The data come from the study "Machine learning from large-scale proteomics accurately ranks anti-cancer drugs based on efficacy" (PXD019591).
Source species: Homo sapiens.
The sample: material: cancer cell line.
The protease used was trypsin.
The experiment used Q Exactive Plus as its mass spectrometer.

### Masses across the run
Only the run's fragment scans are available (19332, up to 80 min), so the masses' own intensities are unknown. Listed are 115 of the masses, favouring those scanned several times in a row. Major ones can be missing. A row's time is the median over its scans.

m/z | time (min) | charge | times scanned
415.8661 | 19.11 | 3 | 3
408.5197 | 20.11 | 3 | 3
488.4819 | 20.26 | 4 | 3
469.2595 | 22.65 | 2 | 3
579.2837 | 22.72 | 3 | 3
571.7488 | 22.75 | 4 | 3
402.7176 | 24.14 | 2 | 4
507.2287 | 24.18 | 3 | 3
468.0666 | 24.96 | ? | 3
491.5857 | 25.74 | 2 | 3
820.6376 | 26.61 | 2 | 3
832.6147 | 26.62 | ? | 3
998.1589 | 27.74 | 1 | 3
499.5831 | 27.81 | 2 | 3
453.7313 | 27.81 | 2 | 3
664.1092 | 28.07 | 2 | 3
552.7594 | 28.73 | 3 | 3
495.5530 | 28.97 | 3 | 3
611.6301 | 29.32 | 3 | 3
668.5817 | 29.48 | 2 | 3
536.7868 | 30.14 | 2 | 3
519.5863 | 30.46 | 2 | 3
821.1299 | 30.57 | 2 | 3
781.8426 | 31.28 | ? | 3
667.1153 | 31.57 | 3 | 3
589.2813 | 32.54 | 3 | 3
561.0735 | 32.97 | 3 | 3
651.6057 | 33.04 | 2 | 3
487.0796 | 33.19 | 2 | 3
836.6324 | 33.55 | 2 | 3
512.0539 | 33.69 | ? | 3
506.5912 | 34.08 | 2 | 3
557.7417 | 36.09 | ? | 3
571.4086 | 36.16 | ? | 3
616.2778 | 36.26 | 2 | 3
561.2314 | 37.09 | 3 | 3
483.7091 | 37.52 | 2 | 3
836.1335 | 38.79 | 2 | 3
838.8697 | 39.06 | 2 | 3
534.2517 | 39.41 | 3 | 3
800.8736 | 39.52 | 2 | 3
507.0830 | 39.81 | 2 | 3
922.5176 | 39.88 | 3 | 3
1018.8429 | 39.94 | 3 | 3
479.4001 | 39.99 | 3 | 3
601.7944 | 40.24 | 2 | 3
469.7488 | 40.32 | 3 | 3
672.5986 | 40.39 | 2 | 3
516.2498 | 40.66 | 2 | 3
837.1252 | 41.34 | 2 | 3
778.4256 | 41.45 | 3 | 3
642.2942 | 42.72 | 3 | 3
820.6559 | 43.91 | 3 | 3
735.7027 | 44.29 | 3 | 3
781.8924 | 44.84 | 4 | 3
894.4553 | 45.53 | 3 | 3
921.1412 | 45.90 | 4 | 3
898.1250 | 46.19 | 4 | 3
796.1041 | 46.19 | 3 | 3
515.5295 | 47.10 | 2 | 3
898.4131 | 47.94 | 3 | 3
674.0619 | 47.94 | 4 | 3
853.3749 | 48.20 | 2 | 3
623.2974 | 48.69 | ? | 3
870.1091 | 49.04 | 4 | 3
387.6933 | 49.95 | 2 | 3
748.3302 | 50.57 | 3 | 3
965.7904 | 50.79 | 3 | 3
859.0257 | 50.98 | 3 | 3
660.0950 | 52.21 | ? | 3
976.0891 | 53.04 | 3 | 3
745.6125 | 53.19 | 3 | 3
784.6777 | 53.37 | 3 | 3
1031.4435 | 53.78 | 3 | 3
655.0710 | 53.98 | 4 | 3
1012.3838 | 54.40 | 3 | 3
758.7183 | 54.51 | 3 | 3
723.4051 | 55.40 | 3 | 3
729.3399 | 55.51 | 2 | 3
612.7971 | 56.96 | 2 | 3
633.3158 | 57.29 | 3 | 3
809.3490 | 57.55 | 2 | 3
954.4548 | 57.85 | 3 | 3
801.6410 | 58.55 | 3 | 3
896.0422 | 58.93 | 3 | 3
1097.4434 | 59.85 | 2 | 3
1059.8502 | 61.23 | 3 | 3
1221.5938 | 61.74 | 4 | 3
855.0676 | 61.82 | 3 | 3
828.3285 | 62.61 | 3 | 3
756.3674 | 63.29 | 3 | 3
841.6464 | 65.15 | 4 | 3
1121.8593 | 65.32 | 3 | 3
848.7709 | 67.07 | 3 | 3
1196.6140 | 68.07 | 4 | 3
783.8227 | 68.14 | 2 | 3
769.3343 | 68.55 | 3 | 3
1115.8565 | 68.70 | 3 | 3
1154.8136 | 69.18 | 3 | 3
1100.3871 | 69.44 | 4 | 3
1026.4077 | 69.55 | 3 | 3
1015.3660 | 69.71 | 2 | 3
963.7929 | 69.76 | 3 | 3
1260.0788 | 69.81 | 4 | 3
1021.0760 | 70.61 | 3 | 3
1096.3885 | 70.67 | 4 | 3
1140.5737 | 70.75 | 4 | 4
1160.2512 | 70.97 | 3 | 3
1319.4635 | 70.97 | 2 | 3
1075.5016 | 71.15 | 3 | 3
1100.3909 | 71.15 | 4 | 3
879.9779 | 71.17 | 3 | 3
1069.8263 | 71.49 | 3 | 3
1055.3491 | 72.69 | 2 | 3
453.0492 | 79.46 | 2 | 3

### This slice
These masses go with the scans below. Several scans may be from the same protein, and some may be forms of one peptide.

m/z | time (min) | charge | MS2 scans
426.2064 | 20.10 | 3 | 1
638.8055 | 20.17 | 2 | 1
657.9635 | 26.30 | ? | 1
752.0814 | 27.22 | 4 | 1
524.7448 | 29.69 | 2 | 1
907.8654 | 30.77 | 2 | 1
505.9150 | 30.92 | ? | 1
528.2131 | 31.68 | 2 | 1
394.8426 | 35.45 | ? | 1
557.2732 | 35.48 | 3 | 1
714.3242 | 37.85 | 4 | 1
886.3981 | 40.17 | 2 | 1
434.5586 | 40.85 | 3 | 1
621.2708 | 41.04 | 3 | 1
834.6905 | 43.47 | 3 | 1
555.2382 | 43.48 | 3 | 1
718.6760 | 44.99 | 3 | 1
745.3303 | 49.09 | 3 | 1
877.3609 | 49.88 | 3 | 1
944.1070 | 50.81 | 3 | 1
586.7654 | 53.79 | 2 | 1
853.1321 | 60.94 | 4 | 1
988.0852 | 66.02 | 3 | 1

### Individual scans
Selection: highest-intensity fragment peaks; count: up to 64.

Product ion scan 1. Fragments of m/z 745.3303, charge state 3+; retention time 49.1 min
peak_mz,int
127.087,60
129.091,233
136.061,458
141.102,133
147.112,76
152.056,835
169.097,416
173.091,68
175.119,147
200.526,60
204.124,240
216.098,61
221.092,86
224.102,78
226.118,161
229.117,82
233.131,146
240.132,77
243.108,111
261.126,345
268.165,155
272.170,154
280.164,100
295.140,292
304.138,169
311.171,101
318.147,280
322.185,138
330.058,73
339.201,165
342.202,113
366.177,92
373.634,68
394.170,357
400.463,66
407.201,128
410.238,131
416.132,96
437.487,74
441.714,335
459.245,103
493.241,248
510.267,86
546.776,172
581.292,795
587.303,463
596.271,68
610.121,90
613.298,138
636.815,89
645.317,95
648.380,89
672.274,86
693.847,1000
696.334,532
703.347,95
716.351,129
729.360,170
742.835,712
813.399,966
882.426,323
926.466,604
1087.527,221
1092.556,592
Proposed peptide: AGNPAVAAPQS[Phospho]PLS[Phospho]PEGAHFR (secure)
Protein: Isoform 2 of Retinol-binding protein 1 (RBP1, P09455-2) (or a close relative)
Interpreted peaks: 813.399 = y7; 742.835 = y13-H3PO4++; 1092.556 = y10-H3PO4; 587.303 = y5; 394.170 = b5-NH3; 441.714 = y8-H3PO4++; 882.426 = y8-H3PO4; 493.241 = b6-NH3; 546.776 = y10-H3PO4++; 339.201 = int PAVA; 268.165 = int PAV; 175.119 = y1; 322.185 = y2; 410.238 = int PAVAA; 716.351 = y6; 407.201 = y7++; 243.108 = b3; 459.245 = y3; 510.267 = b6; 240.132 = int AAP

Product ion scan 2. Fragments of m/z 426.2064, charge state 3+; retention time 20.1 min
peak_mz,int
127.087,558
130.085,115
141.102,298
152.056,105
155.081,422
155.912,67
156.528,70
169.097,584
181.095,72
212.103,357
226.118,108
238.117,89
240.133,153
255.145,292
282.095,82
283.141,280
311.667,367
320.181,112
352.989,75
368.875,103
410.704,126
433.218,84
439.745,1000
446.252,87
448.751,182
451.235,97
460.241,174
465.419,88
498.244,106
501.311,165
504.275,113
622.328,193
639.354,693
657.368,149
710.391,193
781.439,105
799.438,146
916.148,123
Proposed peptide: GPGAPAASS[Phospho]PTRK (favoured) or GPGAPAAS[Phospho]SPTRK (outside chance)
Protein: Beta/gamma crystallin domain-containing protein 2 (CRYBG2, Q8N1P7)
Interpreted peaks for the first candidate: 127.087 = a2; 155.081 = b2; 212.103 = b3; 255.145 = a4; 283.141 = b4; 448.751 = y9-H3PO4++; 501.311 = y4; 240.133 = int APA; 657.368 = y6-H3PO4; 799.438 = y8-H3PO4; 130.085 = y1-NH3; 226.118 = int PGA; 451.235 = b6; 433.218 = b6-H2O

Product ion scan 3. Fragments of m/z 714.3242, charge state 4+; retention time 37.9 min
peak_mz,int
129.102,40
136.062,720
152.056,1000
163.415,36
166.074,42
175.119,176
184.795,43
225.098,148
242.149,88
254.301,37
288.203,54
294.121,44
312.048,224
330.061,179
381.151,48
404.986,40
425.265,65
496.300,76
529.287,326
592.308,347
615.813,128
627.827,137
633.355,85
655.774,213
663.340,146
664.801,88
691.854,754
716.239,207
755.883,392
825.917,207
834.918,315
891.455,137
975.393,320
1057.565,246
Proposed peptide: SHSS[Phospho]PASLQLGTGAGAAGS[Phospho]PAQQHAHLR (uncertain) or SHS[Phospho]SPASLQLGTGAGAAGS[Phospho]PAQQHAHLR (uncertain) or SHSSPAS[Phospho]LQLGTGAGAAGS[Phospho]PAQQHAHLR (outside chance)
Protein: WW domain-containing transcription regulator protein 1 (WWTR1, Q9GZV5)
Interpreted peaks for the first candidate: 691.854 = y14-H3PO4++; 755.883 = y16-H3PO4++; 592.308 = y11-H3PO4++; 529.287 = y9++; 975.393 = b9; 834.918 = y18-H3PO4++; 1057.565 = y9; 716.239 = b7-H2O; 175.119 = y1; 225.098 = b2; 663.340 = y13-H3PO4++; 627.827 = y12-H3PO4++; 891.455 = y19-H3PO4++; 242.149 = int LQ; 633.355 = y5; 496.300 = y4; 425.265 = y3; 288.203 = y2; 381.151 = b4-H3PO4; 294.121 = b3-H2O

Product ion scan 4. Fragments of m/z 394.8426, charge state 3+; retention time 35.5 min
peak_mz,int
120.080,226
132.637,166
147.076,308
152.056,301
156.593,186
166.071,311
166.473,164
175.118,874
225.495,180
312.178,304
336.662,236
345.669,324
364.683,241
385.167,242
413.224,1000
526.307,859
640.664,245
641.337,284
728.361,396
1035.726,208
Proposed peptide: SS[Phospho]SLSDLTHR (uncertain) or S[Phospho]SSLSDLTHR (outside chance) or SSS[Phospho]LSDLTHR (outside chance)
Protein: Early estrogen-induced gene 1 protein (EEIG1, Q5T9C2)
Interpreted peaks for the first candidate: 413.224 = y3; 175.118 = y1; 526.307 = y4; 728.361 = y6; 312.178 = y2; 641.337 = y5; 364.683 = y6++; 156.593 = y2++

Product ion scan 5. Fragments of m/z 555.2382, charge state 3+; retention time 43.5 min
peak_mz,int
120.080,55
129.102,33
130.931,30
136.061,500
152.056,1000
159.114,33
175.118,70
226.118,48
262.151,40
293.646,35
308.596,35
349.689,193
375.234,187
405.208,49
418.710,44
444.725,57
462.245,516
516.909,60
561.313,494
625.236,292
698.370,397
Proposed peptide: SS[Phospho]FHSDPQHWLSR (outside chance) or SSFHS[Phospho]DPQHWLSR (outside chance) or S[Phospho]SFHSDPQHWLSR (outside chance)
Protein: Specifically androgen-regulated gene protein (SARG, Q9BW04)
Interpreted peaks for the first candidate: 462.245 = y7++; 561.313 = y4; 698.370 = y5; 349.689 = y5++; 375.234 = y3; 175.118 = y1; 120.080 = imm F; 405.208 = y6-NH3++; 226.118 = int PQ; 262.151 = y2

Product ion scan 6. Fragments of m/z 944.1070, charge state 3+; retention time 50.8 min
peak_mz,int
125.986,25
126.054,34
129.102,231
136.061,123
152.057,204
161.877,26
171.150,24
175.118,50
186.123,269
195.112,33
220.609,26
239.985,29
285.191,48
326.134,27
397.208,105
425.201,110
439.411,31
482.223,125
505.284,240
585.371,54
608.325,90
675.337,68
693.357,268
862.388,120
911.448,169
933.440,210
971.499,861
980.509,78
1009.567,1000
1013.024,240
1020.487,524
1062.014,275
Proposed peptide: [Gln->pyro-Glu]-QDVVGKT[Phospho]PPSTTVGSHS[Phospho]PPETPVLTR (favoured)
Protein: MYND-type zinc finger-containing chromatin reader ZMYND8 (ZMYND8, Q9ULU4), if the peptide is right
Interpreted peaks: 1009.567 = y9; 971.499 = y19-H3PO4++; 1020.487 = y19++; 1062.014 = y20-H3PO4++; 186.123 = y3-H2O++; 693.357 = b7-H3PO4; 505.284 = y9++; 911.448 = prec-H3PO4+++; 482.223 = b5; 862.388 = b17-H3PO4++; 425.201 = b4; 397.208 = a4; 608.325 = y11-H3PO4++; 585.371 = y5; 175.118 = y1; 285.191 = int VGK; 195.112 = int PP; 326.134 = b3

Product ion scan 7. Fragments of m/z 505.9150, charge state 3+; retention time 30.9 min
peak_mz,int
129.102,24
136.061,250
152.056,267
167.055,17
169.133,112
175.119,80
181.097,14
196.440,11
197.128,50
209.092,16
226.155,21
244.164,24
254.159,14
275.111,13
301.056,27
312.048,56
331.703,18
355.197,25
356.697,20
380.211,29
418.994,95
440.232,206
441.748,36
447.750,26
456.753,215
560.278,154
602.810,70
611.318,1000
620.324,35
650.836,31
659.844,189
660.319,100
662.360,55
Proposed peptide: VPPREPLS[Phospho]PSNSR (probable)
Protein: ERBB receptor feedback inhibitor 1 (ERRFI1, Q9UJM3)
Interpreted peaks: 611.318 = y11-H3PO4++; 659.844 = y12-H3PO4++; 560.278 = y5; 169.133 = a2; 660.319 = y11++; 175.119 = y1; 197.128 = b2; 254.159 = int PR

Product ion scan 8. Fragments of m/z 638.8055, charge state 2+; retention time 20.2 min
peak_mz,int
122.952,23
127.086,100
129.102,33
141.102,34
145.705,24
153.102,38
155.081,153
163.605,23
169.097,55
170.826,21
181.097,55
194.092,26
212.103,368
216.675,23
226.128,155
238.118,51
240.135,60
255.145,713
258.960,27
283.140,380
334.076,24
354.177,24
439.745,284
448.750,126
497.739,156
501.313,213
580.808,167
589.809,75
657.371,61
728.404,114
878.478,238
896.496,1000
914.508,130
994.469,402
Proposed peptide: GPGAPAASS[Phospho]PTRK (favoured) or GPGAPAAS[Phospho]SPTRK (outside chance)
Protein: Beta/gamma crystallin domain-containing protein 2 (CRYBG2, Q8N1P7)
Interpreted peaks for the first candidate: 896.496 = y9-H3PO4; 255.145 = a4; 994.469 = y9; 283.140 = b4; 212.103 = b3; 501.313 = y4; 497.739 = y9++; 155.081 = b2; 448.750 = y9-H3PO4++; 728.404 = y7-H3PO4; 127.086 = a2; 657.371 = y6-H3PO4; 240.135 = int APA; 169.097 = int AP; 141.102 = int AP-CO; 129.102 = y1-H2O; 194.092 = b3-H2O

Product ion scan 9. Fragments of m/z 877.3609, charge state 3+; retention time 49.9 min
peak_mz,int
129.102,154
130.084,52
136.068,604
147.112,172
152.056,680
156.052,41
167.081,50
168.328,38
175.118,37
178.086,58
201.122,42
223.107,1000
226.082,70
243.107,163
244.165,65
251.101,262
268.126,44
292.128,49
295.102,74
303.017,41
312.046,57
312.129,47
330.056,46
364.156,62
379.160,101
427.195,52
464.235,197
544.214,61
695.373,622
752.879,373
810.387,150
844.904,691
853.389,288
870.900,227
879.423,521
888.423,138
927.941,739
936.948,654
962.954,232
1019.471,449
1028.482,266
Proposed peptide: SYQNS[Phospho]PSS[Phospho]DDGIRPLPEYSTEK (probable) or SYQNS[Phospho]PS[Phospho]SDDGIRPLPEYSTEK (outside chance)
Protein: Mediator of RNA polymerase II transcription subunit 1 (MED1, Q15648)
Interpreted peaks for the first candidate: 223.107 = a2; 844.904 = y15-H3PO4++; 936.948 = y17-H3PO4++; 695.373 = y12++; 752.879 = y13++; 853.389 = y7; 251.101 = b2; 464.235 = y4; 147.112 = y1; 243.107 = int QN; 129.102 = y1-H2O; 810.387 = y14++; 888.423 = y16-H3PO4++; 379.160 = b3; 130.084 = y1-NH3; 427.195 = y7++; 292.128 = int YQ

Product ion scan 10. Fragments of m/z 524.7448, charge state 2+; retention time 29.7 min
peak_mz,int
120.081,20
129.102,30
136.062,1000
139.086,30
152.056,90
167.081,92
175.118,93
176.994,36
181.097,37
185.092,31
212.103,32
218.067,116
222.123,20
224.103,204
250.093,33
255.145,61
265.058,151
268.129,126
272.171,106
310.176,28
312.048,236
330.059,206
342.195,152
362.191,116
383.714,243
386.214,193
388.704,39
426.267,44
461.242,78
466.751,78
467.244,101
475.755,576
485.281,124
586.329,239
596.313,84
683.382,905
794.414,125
Proposed peptide: S[Phospho]PTPTVNPR (favoured) or SPT[Phospho]PTVNPR (outside chance)
Protein: HMG box transcription factor BBX (BBX, Q8WY36)
Interpreted peaks for the first candidate: 683.382 = y6; 475.755 = prec-H3PO4++; 383.714 = y7-H2O++; 586.329 = y5; 386.214 = y3; 342.195 = y6++; 265.058 = b2; 268.129 = b3-H3PO4; 485.281 = y4; 272.171 = y2; 175.118 = y1; 167.081 = b2-H3PO4; 255.145 = y2-NH3; 212.103 = int NP

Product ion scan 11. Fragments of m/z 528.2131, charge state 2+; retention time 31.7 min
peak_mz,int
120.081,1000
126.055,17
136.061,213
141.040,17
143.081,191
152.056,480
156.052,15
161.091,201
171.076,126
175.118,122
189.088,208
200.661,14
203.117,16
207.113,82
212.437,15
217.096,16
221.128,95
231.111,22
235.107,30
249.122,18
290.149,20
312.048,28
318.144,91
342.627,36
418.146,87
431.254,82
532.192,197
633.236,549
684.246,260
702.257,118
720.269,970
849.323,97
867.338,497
Proposed peptide: STFSTNY[Phospho]R (secure)
Protein: Keratin, type I cytoskeletal 18 (KRT18, P05783) (or a close relative)
Interpreted peaks: 120.081 = imm F; 720.269 = y5; 633.236 = y4; 867.338 = y6; 189.088 = b2; 161.091 = a2; 532.192 = y3; 171.076 = b2-H2O; 175.118 = y1; 702.257 = y5-H2O; 849.323 = y6-H2O; 221.128 = int TF-CO; 318.144 = b3-H2O; 418.146 = y2; 207.113 = int FS-CO; 235.107 = int FS; 231.111 = int TF-H2O; 249.122 = int TF; 217.096 = int FS-H2O

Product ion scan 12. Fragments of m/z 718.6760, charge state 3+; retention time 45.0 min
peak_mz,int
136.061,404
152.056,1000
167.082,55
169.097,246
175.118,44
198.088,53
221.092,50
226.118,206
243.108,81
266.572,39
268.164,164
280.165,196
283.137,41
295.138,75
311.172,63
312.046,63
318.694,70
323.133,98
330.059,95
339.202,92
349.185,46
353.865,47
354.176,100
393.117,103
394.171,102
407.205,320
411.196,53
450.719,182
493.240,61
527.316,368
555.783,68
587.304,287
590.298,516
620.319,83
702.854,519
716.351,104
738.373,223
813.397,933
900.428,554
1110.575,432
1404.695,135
Compared with scan 1, the neutral mass is about 79.96 Da lighter. The peaks in common include scan 1's b3, y1, y5, y6, y7 and y7++.
Proposed peptide: AGNPAVAAPQS[Phospho]PLSPEGAHFR (secure)
Protein: Isoform 2 of Retinol-binding protein 1 (RBP1, P09455-2) (or a close relative)
Interpreted peaks: 813.397 = y7; 900.428 = y8; 702.854 = y13-H3PO4++; 590.298 = y11-H3PO4++; 1110.575 = y10; 407.205 = y7++; 587.304 = y5; 169.097 = int PA; 738.373 = y14-H3PO4++; 226.118 = int PQ; 450.719 = y8++; 268.164 = int PAV; 1404.695 = y13-H3PO4; 716.351 = y6; 393.117 = int PQS[Phospho]; 394.171 = b5-NH3; 323.133 = b4-NH3; 339.202 = int PAVA; 243.108 = b3; 555.783 = y10++; 493.240 = b6-NH3; 411.196 = b5; 175.118 = y1; 283.137 = int NPA

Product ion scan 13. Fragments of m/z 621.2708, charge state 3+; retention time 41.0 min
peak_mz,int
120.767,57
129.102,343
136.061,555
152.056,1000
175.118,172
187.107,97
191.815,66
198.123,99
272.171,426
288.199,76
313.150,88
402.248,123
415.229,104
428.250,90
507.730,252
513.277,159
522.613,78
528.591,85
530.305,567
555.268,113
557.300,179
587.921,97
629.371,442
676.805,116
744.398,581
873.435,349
Proposed peptide: S[Phospho]KSM[Oxidation]SDVSAEDVQNLR (uncertain) or SKS[Phospho]M[Oxidation]SDVSAEDVQNLR (outside chance) or SKSM[Oxidation]S[Phospho]DVSAEDVQNLR (outside chance) or SKSM[Oxidation]SDVS[Phospho]AEDVQNLR (outside chance)
Protein: LIM domain only protein 7 (LMO7, Q8WWI1)
Interpreted peaks for the first candidate: 744.398 = y6; 530.305 = y4; 629.371 = y5; 873.435 = y7; 175.118 = y1; 513.277 = y4-NH3; 402.248 = y3; 198.123 = b2-H3PO4; 187.107 = int VS; 288.199 = y2

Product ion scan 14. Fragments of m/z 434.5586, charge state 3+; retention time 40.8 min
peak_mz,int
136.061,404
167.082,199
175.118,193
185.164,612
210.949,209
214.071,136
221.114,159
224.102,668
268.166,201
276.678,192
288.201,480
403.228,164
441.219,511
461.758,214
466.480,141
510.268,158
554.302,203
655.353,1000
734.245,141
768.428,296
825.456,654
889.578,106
Proposed peptide: IVS[Phospho]PGLTIHER (secure)
Protein: Synaptotagmin-like protein 2 (SYTL2, Q9HCH5)
Interpreted peaks: 655.353 = y5; 825.456 = y7; 185.164 = a2; 441.219 = y3; 768.428 = y6; 461.758 = y8++; 554.302 = y4; 268.166 = int PGL; 175.118 = y1; 221.114 = y3++

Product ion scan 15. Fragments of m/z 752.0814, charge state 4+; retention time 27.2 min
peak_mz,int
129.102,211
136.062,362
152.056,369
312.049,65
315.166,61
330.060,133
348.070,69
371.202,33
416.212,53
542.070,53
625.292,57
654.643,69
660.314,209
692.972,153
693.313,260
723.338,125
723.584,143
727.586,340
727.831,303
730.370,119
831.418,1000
Proposed peptide: KADTEGKS[Phospho]PSHSSSNRPFT[Phospho]PPTSTGGSK (outside chance) or KADTEGKS[Phospho]PSHS[Phospho]SSNRPFTPPTSTGGSK (outside chance) or KADTEGKS[Phospho]PSHSS[Phospho]SNRPFTPPTSTGGSK (outside chance) or KADTEGKS[Phospho]PSHSSS[Phospho]NRPFTPPTSTGGSK (outside chance)
Protein: Mediator of RNA polymerase II transcription subunit 1 (MED1, Q15648), if the peptide is right
Interpreted peaks for the first candidate: 831.418 = y9; 727.586 = prec-H3PO4++++; 727.831 = prec-H3PO4++++ iso1; 129.102 = y1-H2O; 730.370 = b7; 315.166 = b3; 416.212 = b4

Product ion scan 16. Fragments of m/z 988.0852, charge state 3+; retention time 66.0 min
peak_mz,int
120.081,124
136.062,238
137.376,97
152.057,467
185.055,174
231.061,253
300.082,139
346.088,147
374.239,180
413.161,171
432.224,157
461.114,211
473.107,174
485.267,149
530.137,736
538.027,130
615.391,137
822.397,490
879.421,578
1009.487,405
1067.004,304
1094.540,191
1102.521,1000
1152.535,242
Proposed peptide: DDDDSIADFLNS[Phospho]DEEEDRVSLQNLK (favoured) or DDDDSIADFLNSDEEEDRVS[Phospho]LQNLK (outside chance)
Protein: Zinc finger HIT domain-containing protein 3 (ZNHIT3, Q15649)
Interpreted peaks for the first candidate: 1102.521 = y19-H3PO4++; 530.137 = b5-H2O; 879.421 = y15-H3PO4++; 822.397 = y14-H3PO4++; 1009.487 = y17-H3PO4++; 1067.004 = y18-H3PO4++; 231.061 = b2; 461.114 = b4; 374.239 = y3; 485.267 = y4-NH3; 346.088 = b3; 120.081 = imm F

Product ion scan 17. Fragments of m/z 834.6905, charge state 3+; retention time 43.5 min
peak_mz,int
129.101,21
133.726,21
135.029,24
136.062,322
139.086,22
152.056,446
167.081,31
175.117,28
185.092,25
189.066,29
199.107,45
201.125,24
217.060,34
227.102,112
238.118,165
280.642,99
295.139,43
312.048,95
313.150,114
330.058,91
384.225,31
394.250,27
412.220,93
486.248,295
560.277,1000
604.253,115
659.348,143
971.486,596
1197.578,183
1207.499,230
Proposed peptide: S[Phospho]PADELSHC[Carbamidomethyl]VEPEPSQVPGGSSR (favoured) or SPADELS[Phospho]HC[Carbamidomethyl]VEPEPSQVPGGSSR (outside chance)
Protein: Synaptotagmin-like protein 2 (SYTL2, Q9HCH5)
Interpreted peaks for the first candidate: 560.277 = y6; 971.486 = y10; 486.248 = y10++; 1207.499 = b11-H3PO4; 1197.578 = y12; 238.118 = b3-H3PO4; 659.348 = y7; 604.253 = b11-H3PO4++; 313.150 = int PSQ; 227.102 = int EP; 280.642 = y6++; 412.220 = int PSQV; 199.107 = int EP-CO; 295.139 = int PSQ-H2O; 167.081 = b2-H3PO4; 175.117 = y1; 185.092 = int PS

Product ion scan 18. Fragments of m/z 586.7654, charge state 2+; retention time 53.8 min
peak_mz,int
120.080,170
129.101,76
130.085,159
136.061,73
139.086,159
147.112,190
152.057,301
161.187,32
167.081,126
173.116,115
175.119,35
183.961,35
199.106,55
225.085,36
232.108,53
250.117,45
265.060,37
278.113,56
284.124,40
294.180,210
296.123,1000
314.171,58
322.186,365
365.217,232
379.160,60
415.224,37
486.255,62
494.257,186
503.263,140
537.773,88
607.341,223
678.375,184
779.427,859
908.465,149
Proposed peptide: S[Phospho]PETALEAFK (secure)
Protein: Isoform 3 of Formin-1 (FMN1, Q68DA7-3)
Interpreted peaks: 296.123 = b3-H3PO4; 779.427 = y7; 365.217 = y3; 607.341 = y5; 294.180 = y2; 147.112 = y1; 494.257 = y4; 678.375 = y6; 120.080 = imm F; 130.085 = y1-NH3; 908.465 = y8; 503.263 = y9++; 167.081 = b2-H3PO4; 537.773 = prec-H3PO4++; 129.101 = y1-H2O; 314.171 = int ALE; 265.060 = b2

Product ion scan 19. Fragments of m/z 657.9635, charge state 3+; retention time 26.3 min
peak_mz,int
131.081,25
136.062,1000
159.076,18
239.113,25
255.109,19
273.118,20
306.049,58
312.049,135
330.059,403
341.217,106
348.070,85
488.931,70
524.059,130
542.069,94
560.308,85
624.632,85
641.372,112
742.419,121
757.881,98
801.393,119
Proposed peptide: GGGTSS[Phospho]GGSSTNSLTGSRPPK (outside chance) or GGGTSSGGSS[Phospho]TNSLTGSRPPK (outside chance) or GGGTSSGGS[Phospho]STNSLTGSRPPK (outside chance) or GGGTSSGGSSTNS[Phospho]LTGSRPPK (outside chance)
Protein: Early estrogen-induced gene 1 protein (EEIG1, Q5T9C2), if the peptide is right
Interpreted peaks for the first candidate: 742.419 = y7; 801.393 = y17-H3PO4++; 641.372 = y6; 341.217 = y3; 757.881 = y16-H3PO4++; 273.118 = b4; 255.109 = b4-H2O

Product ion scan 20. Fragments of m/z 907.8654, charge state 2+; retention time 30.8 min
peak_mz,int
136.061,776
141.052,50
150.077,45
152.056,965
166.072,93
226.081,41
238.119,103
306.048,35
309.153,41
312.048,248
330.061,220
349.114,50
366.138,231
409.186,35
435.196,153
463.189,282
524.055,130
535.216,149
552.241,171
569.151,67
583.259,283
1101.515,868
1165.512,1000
Proposed peptide: no peptide assigned

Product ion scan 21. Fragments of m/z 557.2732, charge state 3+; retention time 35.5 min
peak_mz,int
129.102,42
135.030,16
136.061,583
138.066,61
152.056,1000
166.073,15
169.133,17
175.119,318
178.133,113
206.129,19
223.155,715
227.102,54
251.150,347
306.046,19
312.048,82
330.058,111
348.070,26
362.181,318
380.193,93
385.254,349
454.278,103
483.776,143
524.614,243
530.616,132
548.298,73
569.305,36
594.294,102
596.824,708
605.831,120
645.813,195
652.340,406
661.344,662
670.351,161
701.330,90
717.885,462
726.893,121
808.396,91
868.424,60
Proposed peptide: HIEPELAGRDS[Phospho]PIR (secure)
Protein: Vacuolar fusion protein CCZ1 homolog (CCZ1, P86791)
Interpreted peaks: 223.155 = a2; 596.824 = y11-H3PO4++; 661.344 = y12-H3PO4++; 717.885 = y13-H3PO4++; 385.254 = y3; 251.150 = b2; 175.119 = y1; 362.181 = b3-H2O; 524.614 = prec-H3PO4+++; 645.813 = y11++; 483.776 = y9-H3PO4++; 454.278 = y4-H3PO4; 594.294 = b11-H3PO4++; 380.193 = b3; 701.330 = y12-H2O++; 548.298 = y10-H3PO4++; 227.102 = int EP; 569.305 = y5-H3PO4

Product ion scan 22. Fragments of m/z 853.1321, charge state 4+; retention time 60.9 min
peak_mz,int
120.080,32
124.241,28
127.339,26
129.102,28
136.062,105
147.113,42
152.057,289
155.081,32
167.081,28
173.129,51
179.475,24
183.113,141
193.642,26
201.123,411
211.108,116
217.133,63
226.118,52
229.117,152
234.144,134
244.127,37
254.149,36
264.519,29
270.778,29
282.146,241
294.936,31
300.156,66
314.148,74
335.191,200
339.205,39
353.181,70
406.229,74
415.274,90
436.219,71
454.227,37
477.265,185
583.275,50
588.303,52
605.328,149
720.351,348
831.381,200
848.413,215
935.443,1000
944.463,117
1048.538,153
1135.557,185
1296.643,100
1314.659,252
Proposed peptide: EVAATEEDVTRLPS[Phospho]PTS[Phospho]PFSSLSQDQAATSK (uncertain) or EVAATEEDVTRLPS[Phospho]PT[Phospho]SPFSSLSQDQAATSK (outside chance) or EVAATEEDVTRLPSPT[Phospho]S[Phospho]PFSSLSQDQAATSK (outside chance) or EVAATEEDVTRLPS[Phospho]PTSPFS[Phospho]SLSQDQAATSK (outside chance)
Protein: LIM domain only protein 7 (LMO7, Q8WWI1), if the peptide is right
Interpreted peaks for the first candidate: 935.443 = y9; 201.123 = a2; 720.351 = y7; 1314.659 = b12; 282.146 = b3-H2O; 848.413 = y8; 831.381 = y8-NH3; 335.191 = y3; 1135.557 = y11; 477.265 = y5; 1048.538 = y10; 229.117 = b2; 605.328 = y6; 234.144 = y2; 211.108 = b2-H2O; 1296.643 = b12-H2O; 406.229 = y4; 353.181 = b4-H2O; 300.156 = b3; 588.303 = y6-NH3; 226.118 = int AAT-H2O; 583.275 = b6-H2O; 147.113 = y1; 244.127 = int AAT; 454.227 = b5-H2O; 120.080 = imm F; 129.102 = y1-H2O

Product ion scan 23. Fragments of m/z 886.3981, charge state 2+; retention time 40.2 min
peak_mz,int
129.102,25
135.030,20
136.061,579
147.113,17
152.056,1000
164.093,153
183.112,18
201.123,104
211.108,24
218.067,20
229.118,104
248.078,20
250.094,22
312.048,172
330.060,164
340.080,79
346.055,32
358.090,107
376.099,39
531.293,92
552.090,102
Proposed peptide: EVVQGSSASAASS[Phospho]PTWK (outside chance) or EVVQGSSASAAS[Phospho]SPTWK (outside chance) or EVVQGSSAS[Phospho]AASSPTWK (outside chance) or EVVQGSS[Phospho]ASAASSPTWK (outside chance)
Protein: Beta/gamma crystallin domain-containing protein 2 (CRYBG2, Q8N1P7), if the peptide is right
Interpreted peaks for the first candidate: 229.118 = b2; 201.123 = a2; 531.293 = y4; 129.102 = y1-H2O; 211.108 = b2-H2O; 147.113 = y1

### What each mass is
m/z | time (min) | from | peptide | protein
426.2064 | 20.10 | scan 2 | GPGAPAASS[Phospho]PTRK (site uncertain) | CRYBG2
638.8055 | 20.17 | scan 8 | GPGAPAASS[Phospho]PTRK (site uncertain) | CRYBG2
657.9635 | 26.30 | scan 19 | GGGTSS[Phospho]GGSSTNSLTGSRPPK (only a guess) | EEIG1, if the peptide is right
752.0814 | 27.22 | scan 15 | KADTEGKS[Phospho]PSHSSSNRPFT[Phospho]PPTSTGGSK (only a guess) | MED1, if the peptide is right
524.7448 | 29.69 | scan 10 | S[Phospho]PTPTVNPR (site uncertain) | BBX
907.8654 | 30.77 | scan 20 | no label | -
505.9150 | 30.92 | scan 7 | VPPREPLS[Phospho]PSNSR | ERRFI1
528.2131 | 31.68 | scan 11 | STFSTNY[Phospho]R | KRT18 (or a close relative)
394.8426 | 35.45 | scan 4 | SS[Phospho]SLSDLTHR (site uncertain) | EEIG1
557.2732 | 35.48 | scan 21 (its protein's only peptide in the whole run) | HIEPELAGRDS[Phospho]PIR | CCZ1 (rests on one peptide)
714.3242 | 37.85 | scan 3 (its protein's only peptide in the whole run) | SHSS[Phospho]PASLQLGTGAGAAGS[Phospho]PAQQHAHLR (site uncertain) | WWTR1 (rests on one peptide)
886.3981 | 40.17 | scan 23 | EVVQGSSASAASS[Phospho]PTWK (only a guess) | CRYBG2, if the peptide is right
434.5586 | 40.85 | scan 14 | IVS[Phospho]PGLTIHER | SYTL2
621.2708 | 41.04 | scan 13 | S[Phospho]KSM[Oxidation]SDVSAEDVQNLR (site uncertain) | LMO7
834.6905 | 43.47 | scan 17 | S[Phospho]PADELSHC[Carbamidomethyl]VEPEPSQVPGGSSR (site uncertain) | SYTL2
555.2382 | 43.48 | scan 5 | SS[Phospho]FHSDPQHWLSR (site uncertain) | SARG
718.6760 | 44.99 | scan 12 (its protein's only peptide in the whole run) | AGNPAVAAPQS[Phospho]PLSPEGAHFR | RBP1 (or a close relative) (rests on one peptide)
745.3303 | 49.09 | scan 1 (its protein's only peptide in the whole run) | AGNPAVAAPQS[Phospho]PLS[Phospho]PEGAHFR | RBP1 (or a close relative) (rests on one peptide)
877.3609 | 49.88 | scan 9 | SYQNS[Phospho]PSS[Phospho]DDGIRPLPEYSTEK (site uncertain) | MED1
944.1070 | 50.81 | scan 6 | [Gln->pyro-Glu]-QDVVGKT[Phospho]PPSTTVGSHS[Phospho]PPETPVLTR (uncertain) | ZMYND8, if the peptide is right
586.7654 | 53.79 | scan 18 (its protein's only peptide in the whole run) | S[Phospho]PETALEAFK | FMN1 (rests on one peptide)
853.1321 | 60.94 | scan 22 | EVAATEEDVTRLPS[Phospho]PTS[Phospho]PFSSLSQDQAATSK (uncertain) | LMO7, if the peptide is right
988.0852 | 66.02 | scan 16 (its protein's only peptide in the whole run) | DDDDSIADFLNS[Phospho]DEEEDRVSLQNLK (site uncertain) | ZNHIT3 (rests on one peptide)

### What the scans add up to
- Scans 14 and 17: 2 peptides of Synaptotagmin-like protein 2 (SYTL2, Q9HCH5). These scans cover residues 299-309 and 460-482 of its 934 residues.